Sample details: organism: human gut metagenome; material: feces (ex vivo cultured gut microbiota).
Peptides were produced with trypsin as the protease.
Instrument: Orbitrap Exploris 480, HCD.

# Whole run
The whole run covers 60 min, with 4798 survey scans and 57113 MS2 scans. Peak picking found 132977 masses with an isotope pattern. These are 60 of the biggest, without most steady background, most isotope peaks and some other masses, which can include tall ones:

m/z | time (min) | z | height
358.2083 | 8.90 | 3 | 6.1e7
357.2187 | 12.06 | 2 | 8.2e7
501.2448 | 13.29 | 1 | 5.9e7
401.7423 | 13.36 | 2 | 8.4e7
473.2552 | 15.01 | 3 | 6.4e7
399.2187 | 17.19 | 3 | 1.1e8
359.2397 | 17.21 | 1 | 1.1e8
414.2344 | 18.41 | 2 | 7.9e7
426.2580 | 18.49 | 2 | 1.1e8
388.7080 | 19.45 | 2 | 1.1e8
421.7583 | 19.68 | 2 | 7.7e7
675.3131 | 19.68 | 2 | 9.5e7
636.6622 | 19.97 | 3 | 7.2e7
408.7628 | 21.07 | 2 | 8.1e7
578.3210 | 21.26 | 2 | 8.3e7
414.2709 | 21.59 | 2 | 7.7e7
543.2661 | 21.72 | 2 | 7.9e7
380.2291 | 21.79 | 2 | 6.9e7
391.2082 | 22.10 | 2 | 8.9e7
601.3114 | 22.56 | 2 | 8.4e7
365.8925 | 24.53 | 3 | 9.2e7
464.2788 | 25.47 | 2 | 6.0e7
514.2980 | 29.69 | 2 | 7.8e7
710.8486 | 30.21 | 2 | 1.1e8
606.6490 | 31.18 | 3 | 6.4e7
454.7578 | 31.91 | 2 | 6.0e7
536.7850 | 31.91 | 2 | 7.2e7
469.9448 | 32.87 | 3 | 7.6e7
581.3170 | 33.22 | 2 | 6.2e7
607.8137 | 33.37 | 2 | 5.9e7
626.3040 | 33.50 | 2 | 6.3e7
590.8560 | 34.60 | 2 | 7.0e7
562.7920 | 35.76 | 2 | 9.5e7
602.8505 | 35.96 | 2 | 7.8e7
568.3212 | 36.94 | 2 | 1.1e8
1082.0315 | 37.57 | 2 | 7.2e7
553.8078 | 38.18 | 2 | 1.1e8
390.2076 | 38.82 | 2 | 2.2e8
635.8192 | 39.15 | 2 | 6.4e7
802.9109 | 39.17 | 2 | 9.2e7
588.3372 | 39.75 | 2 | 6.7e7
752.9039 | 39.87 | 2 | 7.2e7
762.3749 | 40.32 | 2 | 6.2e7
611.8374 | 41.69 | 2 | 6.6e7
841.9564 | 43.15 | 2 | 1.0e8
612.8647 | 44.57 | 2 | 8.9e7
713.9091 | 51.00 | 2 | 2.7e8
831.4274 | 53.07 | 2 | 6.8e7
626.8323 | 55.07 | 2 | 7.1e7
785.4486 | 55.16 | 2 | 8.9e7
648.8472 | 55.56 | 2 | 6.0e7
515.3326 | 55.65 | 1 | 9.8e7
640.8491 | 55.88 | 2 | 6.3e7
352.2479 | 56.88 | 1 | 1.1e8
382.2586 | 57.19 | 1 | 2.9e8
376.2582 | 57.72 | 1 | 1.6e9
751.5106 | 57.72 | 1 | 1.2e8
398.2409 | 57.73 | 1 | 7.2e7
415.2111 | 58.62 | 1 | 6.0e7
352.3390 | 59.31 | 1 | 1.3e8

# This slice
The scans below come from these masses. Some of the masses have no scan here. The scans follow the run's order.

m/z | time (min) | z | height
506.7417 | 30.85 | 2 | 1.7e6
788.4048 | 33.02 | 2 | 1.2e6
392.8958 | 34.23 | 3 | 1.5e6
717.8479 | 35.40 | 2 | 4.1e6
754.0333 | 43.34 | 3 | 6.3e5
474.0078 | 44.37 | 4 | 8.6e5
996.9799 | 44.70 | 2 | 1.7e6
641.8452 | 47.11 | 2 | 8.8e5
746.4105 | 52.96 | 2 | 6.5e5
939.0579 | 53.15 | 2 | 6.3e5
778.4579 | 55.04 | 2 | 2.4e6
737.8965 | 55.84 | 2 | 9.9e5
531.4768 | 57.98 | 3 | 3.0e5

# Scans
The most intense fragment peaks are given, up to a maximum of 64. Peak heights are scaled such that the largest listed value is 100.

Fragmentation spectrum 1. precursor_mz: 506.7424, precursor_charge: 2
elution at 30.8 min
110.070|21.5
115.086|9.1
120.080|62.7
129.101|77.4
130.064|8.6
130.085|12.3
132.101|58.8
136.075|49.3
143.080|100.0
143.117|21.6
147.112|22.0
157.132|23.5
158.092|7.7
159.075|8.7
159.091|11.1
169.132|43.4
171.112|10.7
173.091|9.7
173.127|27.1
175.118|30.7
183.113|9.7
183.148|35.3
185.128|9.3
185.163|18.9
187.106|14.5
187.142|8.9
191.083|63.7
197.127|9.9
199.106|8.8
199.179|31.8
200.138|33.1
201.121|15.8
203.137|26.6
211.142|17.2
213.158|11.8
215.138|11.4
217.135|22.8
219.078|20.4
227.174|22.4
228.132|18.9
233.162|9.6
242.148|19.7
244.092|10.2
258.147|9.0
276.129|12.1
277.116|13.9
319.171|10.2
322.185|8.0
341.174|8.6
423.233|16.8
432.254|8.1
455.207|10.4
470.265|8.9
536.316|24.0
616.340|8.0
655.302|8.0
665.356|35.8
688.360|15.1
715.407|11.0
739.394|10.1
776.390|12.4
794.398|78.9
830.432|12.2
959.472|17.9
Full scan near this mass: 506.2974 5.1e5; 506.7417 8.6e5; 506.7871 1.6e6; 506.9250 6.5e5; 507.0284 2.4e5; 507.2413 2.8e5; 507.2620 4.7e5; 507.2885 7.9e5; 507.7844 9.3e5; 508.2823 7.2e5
Potential peptides:
* M[+15.9949]AEELTFR - high
Interpreted peaks: 120.08 F immonium, 158.09 y1-NH3+, 175.12 y1+, 191.08 a2+, 219.08 b2+, 322.19 y2+, 423.23 y3+, 536.32 y4+, 665.36 y5+, 776.39 y6-H2O+, 794.40 y6+

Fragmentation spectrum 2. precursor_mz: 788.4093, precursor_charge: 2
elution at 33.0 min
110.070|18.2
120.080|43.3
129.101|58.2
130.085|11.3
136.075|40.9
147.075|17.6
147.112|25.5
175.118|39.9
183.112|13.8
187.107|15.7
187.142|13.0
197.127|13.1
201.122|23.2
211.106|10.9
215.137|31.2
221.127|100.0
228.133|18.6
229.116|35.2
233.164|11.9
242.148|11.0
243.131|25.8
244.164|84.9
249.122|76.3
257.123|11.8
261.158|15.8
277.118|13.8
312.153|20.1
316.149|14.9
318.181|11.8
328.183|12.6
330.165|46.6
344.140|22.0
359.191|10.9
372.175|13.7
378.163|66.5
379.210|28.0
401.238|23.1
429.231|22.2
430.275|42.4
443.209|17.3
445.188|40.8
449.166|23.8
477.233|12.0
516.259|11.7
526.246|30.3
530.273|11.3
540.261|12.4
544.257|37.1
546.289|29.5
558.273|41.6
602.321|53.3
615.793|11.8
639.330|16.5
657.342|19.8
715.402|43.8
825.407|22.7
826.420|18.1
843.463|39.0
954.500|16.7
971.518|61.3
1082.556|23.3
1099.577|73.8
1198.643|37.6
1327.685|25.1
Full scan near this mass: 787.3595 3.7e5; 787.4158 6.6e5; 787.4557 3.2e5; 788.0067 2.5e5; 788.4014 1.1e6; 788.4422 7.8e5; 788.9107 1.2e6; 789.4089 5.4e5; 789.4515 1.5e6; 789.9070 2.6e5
Potential peptides:
* TFEVQQQLGDGVVR - high
Interpreted peaks: 120.08 F immonium, 175.12 y1+, 201.12 int. EV-CO, 211.11 int. EV-H2O, 221.13 a2+, 228.13 int. VQ, 229.12 int. EV, 242.15 int. QL, 249.12 b2+, 257.12 int. QQ, 277.12 int. FE, 378.16 b3+, 430.28 y4+, 477.23 b4+, 602.32 y6+, 715.40 y7+, 843.46 y8+, 954.50 y9-NH3+, 971.52 y9+, 1082.56 y10-NH3+, 1099.58 y10+, 1198.64 y11+, 1327.69 y12+

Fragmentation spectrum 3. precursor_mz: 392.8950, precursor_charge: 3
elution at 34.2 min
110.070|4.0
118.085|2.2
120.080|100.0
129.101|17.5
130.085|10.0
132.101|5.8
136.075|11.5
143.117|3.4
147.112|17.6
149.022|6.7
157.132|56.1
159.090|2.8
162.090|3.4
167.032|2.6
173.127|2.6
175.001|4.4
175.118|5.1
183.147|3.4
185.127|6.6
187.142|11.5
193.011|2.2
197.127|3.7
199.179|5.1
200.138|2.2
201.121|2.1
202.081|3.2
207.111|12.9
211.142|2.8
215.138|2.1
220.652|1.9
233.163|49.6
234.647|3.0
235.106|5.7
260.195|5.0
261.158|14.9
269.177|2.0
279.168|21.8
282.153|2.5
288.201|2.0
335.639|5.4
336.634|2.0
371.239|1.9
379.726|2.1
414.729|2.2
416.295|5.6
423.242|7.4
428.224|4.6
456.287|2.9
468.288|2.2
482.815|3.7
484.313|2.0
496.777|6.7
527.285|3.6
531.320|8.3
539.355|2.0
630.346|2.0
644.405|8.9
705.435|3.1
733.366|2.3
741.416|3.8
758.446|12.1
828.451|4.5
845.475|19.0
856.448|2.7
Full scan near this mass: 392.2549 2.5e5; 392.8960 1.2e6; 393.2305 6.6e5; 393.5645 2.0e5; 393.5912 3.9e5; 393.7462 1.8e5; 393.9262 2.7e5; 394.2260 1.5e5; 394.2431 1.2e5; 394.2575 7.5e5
Potential peptides:
* AIFSNLDRLK - high
Interpreted peaks: 120.08 F immonium, 129.10 y1-H2O+, 130.09 y1-NH3+, 147.11 y1+, 157.13 a2+, 185.13 b2+, 200.14 y3-NH3++, 202.08 int. SN, 207.11 int. FS-CO, 233.16 int. IF-CO, 235.11 int. FS, 260.20 y2+, 261.16 int. IF, 379.73 y6++, 414.73 y7-NH3++, 416.30 y3+, 423.24 y7++, 496.78 y8++, 531.32 y4+, 644.41 y5+, 741.42 y6-NH3+, 758.45 y6+, 828.45 y7-NH3+, 845.48 y7+

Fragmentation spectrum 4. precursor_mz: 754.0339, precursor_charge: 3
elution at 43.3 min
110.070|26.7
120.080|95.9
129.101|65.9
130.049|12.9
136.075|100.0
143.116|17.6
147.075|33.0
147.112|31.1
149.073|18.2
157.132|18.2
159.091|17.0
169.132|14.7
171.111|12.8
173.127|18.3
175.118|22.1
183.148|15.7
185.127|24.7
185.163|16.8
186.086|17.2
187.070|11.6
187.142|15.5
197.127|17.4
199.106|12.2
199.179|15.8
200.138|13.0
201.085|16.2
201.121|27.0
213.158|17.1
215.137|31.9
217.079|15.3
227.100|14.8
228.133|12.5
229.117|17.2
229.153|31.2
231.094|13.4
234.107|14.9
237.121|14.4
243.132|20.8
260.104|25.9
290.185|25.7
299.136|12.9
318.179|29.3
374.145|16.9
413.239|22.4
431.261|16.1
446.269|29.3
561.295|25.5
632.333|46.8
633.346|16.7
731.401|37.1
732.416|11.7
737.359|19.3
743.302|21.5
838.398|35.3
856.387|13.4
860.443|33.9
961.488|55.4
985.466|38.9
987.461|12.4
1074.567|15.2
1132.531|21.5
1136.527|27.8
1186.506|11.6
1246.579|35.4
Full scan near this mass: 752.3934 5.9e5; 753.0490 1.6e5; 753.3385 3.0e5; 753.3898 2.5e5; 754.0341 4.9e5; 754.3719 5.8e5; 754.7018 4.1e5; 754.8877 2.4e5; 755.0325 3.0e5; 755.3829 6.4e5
Potential peptides:
* FAHSN[+0.9840]GQLNDTLTEVADGTLR - fairly high
Interpreted peaks: 110.07 H immonium, 120.08 F immonium, 175.12 y1+, 446.27 y4+, 561.30 y5+, 632.33 y6+, 731.40 y7+, 743.30 b7+, 856.39 b8+, 860.44 y8+, 961.49 y9+, 1074.57 y10+, 1186.51 b11+

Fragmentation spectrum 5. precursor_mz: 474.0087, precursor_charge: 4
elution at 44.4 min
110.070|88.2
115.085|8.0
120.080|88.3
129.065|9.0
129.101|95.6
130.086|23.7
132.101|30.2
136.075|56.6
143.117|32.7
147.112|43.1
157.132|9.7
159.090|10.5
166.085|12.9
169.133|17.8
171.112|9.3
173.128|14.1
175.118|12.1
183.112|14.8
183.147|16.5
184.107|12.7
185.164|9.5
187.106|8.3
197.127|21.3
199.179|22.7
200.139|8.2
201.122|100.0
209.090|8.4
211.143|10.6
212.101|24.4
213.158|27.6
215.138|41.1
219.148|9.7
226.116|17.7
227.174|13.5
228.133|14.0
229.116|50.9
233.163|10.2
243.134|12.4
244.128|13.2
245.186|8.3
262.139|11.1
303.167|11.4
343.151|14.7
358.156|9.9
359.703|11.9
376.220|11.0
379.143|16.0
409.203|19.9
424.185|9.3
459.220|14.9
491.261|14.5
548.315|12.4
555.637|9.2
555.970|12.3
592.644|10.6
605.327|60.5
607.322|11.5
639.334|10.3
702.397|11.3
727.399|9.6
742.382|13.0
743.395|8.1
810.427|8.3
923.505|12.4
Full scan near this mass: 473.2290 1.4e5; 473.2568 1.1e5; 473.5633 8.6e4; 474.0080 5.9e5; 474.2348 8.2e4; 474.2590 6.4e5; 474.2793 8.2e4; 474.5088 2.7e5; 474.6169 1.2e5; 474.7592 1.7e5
Potential peptides:
* VEPNKLDELLHPVFDK - fairly high
Interpreted peaks: 110.07 H immonium, 120.08 F immonium, 129.10 y1-H2O+, 130.09 y1-NH3+, 147.11 y1+, 201.12 a2+, 229.12 b2+, 244.13 y2-H2O+, 262.14 y2+, 303.17 y5++, 358.16 int. LDE, 409.20 y3+, 459.22 int. PVFD, 555.64 y14+++, 555.97 y14+++ isotope, 605.33 y5+, 727.40 y12++, 742.38 y6+

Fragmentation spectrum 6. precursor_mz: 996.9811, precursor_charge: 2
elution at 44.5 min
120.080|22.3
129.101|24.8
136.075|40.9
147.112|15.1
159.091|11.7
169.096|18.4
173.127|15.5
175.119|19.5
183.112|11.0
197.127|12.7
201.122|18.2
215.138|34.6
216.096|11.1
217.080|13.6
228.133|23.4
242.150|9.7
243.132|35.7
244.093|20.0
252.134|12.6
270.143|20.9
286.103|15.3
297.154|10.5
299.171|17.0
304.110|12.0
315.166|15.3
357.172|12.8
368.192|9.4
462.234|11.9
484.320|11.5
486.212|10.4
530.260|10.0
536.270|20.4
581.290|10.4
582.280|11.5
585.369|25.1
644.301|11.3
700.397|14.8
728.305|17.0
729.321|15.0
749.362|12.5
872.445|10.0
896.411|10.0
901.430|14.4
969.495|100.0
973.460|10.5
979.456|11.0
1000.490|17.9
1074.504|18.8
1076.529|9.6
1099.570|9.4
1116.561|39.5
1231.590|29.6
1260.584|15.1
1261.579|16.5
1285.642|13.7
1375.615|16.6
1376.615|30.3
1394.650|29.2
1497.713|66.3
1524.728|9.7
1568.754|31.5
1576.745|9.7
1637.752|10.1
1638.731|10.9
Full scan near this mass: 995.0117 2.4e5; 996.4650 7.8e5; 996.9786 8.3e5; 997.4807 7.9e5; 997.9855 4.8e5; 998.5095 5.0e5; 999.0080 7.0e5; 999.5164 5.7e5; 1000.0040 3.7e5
Potential peptides: unknown

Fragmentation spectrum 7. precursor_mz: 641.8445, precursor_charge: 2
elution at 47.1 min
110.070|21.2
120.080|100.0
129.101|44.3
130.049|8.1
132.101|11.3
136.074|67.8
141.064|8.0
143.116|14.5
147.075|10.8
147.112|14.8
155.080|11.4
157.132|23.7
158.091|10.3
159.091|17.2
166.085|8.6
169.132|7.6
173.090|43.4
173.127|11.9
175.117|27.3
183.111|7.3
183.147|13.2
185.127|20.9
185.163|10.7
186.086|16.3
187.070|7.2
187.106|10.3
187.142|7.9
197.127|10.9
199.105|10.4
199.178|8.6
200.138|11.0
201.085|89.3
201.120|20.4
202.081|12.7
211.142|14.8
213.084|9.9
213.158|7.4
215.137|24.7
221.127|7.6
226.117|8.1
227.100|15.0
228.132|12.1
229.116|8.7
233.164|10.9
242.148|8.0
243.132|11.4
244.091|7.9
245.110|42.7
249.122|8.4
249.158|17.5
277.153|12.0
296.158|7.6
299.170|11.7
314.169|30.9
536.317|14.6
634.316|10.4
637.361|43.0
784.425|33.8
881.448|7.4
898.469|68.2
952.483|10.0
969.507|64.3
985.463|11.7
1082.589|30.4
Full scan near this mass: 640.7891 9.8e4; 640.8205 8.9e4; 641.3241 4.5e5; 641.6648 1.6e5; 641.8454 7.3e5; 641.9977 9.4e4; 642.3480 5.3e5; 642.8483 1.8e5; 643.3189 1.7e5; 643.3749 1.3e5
Potential peptides:
* AELANFTTFIR - high
Interpreted peaks: 120.08 F immonium, 157.13 int. LA-CO, 158.09 y1-NH3+, 173.09 a2+, 175.12 y1+, 185.13 int. LA, 186.09 int. AN, 201.09 b2+, 215.14 int. EL-CO, 221.13 int. FT-CO, 243.13 int. EL, 249.12 int. FT, 296.16 b3-H2O+, 299.17 int. LAN, 314.17 b3+, 536.32 y4+, 637.36 y5+, 784.43 y6+, 881.45 y7-NH3+, 898.47 y7+, 952.48 y8-NH3+, 969.51 y8+, 1082.59 y9+

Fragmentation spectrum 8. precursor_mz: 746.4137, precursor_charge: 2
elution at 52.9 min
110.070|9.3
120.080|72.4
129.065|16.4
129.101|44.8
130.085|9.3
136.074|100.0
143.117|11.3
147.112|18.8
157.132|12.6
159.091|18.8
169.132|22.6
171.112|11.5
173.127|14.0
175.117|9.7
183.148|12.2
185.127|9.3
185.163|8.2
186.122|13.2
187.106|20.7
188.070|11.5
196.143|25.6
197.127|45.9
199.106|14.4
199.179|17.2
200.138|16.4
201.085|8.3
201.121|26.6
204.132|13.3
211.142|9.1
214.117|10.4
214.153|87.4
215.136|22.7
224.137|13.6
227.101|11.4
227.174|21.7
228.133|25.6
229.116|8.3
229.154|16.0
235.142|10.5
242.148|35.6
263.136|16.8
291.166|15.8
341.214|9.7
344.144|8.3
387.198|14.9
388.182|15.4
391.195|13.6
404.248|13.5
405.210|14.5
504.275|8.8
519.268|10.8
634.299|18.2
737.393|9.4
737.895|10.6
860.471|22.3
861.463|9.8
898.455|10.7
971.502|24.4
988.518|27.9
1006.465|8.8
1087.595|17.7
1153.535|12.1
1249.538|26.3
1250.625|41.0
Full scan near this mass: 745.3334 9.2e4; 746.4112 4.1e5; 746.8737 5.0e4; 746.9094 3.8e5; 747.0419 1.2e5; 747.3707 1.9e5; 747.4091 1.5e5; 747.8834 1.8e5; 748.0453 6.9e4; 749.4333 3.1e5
Potential peptides:
* QIYVQIIDDLSGK - fairly high
Interpreted peaks: 129.10 y1-H2O+, 130.09 y1-NH3+, 136.07 Y immonium, 147.11 y1+, 173.13 int. LS-CO, 186.12 y2-H2O+, 187.11 y2-NH3+, 199.18 int. II-CO, 200.14 int. VQ-CO, 201.12 int. LS, 204.13 y2+, 214.15 a2+, 224.14 b2-H2O+, 227.17 int. II, 228.13 int. VQ, 229.12 int. ID, 235.14 int. YV-CO, 242.15 b2+, 263.14 int. YV, 291.17 y3+, 341.21 int. VQI, 344.14 int. IDD, 387.20 b3-H2O+, 388.18 b3-NH3+, 391.20 int. YVQ, 404.25 y4+, 405.21 b3+, 504.28 b4+, 519.27 y5+, 634.30 y6+, 737.39 prec-H2O++, 737.90 prec-NH3++, 860.47 y8+, 971.50 y9-NH3+, 988.52 y9+, 1087.60 y10+

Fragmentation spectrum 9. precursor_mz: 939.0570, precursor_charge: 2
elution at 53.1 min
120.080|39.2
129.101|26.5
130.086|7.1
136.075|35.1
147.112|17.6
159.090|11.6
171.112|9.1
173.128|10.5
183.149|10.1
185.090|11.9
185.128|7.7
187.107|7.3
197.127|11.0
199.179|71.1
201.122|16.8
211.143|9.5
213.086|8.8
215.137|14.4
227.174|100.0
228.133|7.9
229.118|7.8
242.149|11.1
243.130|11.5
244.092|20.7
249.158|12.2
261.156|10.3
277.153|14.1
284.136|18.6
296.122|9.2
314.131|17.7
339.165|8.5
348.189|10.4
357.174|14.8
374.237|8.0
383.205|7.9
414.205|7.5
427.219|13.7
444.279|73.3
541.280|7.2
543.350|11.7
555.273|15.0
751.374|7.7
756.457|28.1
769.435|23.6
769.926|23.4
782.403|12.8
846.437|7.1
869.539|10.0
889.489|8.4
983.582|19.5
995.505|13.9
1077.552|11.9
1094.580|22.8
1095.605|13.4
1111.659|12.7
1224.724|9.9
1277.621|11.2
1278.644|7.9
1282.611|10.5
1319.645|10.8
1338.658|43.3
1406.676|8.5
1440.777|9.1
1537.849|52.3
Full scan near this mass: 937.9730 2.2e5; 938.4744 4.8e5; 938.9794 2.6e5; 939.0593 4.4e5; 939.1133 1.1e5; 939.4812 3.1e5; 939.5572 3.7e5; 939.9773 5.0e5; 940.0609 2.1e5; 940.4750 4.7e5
Potential peptides:
* IIIPSELQNLGGVVPSIK - high
Interpreted peaks: 129.10 y1-H2O+, 130.09 y1-NH3+, 147.11 y1+, 199.18 a2+, 227.17 b2+, 228.13 int. LGG, 296.12 int. PSE-H2O, 314.13 int. PSE, 427.22 int. IPSE, 444.28 y4+, 543.35 y5+, 555.27 int. PSELQ, 756.46 y8+, 769.44 y15++, 869.54 y9+, 983.58 y10+, 1224.72 y12+, 1537.85 y15+
Probably mixed in: ENLLEC[+57.0215]EVLDSSILGGK, 2+, precursor 938.47. Ions: 244.09 b2+, 261.16 y3+, 357.17 b3+, 374.24 y4+, 889.49 y9+, 1406.68 y13+

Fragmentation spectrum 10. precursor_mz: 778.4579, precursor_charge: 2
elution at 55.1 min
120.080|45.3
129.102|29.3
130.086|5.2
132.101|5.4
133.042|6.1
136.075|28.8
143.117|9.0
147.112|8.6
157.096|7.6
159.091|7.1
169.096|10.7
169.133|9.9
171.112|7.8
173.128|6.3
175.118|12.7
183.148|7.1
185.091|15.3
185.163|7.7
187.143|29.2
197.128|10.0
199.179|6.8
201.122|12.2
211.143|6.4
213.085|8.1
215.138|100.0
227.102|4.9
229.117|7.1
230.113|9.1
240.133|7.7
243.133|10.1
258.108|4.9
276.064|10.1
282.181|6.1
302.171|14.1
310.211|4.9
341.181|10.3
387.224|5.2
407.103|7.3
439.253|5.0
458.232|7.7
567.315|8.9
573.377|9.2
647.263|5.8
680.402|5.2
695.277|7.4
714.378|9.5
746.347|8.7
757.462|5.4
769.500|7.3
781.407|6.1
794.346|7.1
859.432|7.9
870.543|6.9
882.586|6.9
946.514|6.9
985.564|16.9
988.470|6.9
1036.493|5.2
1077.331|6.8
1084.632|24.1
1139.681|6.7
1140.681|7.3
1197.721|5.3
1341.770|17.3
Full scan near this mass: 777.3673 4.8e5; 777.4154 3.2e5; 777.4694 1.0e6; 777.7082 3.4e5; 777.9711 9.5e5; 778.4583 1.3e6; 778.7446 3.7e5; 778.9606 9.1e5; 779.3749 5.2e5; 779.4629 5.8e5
Potential peptides:
* TLGSIVDLTRLPSAL - high
Interpreted peaks: 132.10 y1+, 187.14 a2+, 197.13 b2-H2O+, 215.14 b2+, 341.18 b4-H2O+, 387.22 y4+, 757.46 y7+, 870.54 y8+, 985.56 y9+, 1084.63 y10+, 1197.72 y11+, 1341.77 y13+

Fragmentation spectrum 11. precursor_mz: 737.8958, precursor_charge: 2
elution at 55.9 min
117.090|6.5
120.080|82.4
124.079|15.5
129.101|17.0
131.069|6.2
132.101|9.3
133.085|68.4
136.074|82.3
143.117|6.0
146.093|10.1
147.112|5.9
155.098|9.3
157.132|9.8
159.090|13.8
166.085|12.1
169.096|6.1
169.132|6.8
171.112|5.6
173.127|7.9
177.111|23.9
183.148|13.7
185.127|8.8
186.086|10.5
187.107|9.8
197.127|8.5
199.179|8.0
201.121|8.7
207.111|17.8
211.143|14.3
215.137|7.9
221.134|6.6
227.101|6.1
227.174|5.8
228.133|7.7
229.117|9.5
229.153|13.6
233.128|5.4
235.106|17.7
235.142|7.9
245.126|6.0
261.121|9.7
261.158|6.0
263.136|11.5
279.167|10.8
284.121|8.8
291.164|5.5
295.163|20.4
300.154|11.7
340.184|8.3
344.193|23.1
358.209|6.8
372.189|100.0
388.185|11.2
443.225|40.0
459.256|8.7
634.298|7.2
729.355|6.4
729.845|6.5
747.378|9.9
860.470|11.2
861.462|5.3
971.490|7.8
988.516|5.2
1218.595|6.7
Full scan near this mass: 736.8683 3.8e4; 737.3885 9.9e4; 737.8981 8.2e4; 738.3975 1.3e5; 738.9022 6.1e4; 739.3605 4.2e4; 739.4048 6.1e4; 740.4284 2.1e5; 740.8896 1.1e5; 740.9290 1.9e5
Compared with scan 8, the neutral mass is about 17.04 Da lighter. Shared peaks include scan 8's y1+, y3+, y6+, y8+ and y9+. Moved by the same mass: that scan's b3+ to 388.19.
Potential peptides:
* [-17.0265]-QIYVQIIDDLSGK - high
Interpreted peaks: 129.10 y1-H2O+, 136.07 Y immonium, 147.11 y1+, 187.11 y2-NH3+, 197.13 a2+, 207.11 b2-H2O+, 291.16 y3+, 388.19 b3+, 634.30 y6+, 747.38 y7+, 860.47 y8+, 971.49 y9-NH3+, 988.52 y9+

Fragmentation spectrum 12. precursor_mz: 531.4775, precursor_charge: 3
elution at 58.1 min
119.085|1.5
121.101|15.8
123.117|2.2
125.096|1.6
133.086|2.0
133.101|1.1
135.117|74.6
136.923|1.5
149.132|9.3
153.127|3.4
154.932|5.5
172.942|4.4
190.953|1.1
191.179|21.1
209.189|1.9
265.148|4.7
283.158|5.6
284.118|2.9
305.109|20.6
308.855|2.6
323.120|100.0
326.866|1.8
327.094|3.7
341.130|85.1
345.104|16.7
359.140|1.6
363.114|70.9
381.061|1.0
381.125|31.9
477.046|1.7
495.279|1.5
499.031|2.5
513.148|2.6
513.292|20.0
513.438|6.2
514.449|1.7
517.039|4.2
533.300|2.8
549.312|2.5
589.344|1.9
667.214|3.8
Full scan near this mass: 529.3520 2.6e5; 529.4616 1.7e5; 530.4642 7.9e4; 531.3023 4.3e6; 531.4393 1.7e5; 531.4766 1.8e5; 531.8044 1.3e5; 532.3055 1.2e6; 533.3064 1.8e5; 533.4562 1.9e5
Potential peptides: unassigned

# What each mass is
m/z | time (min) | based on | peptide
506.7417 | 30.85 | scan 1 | M[+15.9949]AEELTFR
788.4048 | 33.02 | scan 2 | TFEVQQQLGDGVVR
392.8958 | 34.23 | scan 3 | AIFSNLDRLK
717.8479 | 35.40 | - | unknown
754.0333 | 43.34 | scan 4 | FAHSN[+0.9840]GQLNDTLTEVADGTLR
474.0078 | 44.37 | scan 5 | VEPNKLDELLHPVFDK
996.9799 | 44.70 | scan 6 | unknown
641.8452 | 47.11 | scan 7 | AELANFTTFIR
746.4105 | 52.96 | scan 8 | QIYVQIIDDLSGK
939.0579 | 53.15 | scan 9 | IIIPSELQNLGGVVPSIK
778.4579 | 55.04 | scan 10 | TLGSIVDLTRLPSAL
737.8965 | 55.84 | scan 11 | [-17.0265]-QIYVQIIDDLSGK
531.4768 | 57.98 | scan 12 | unknown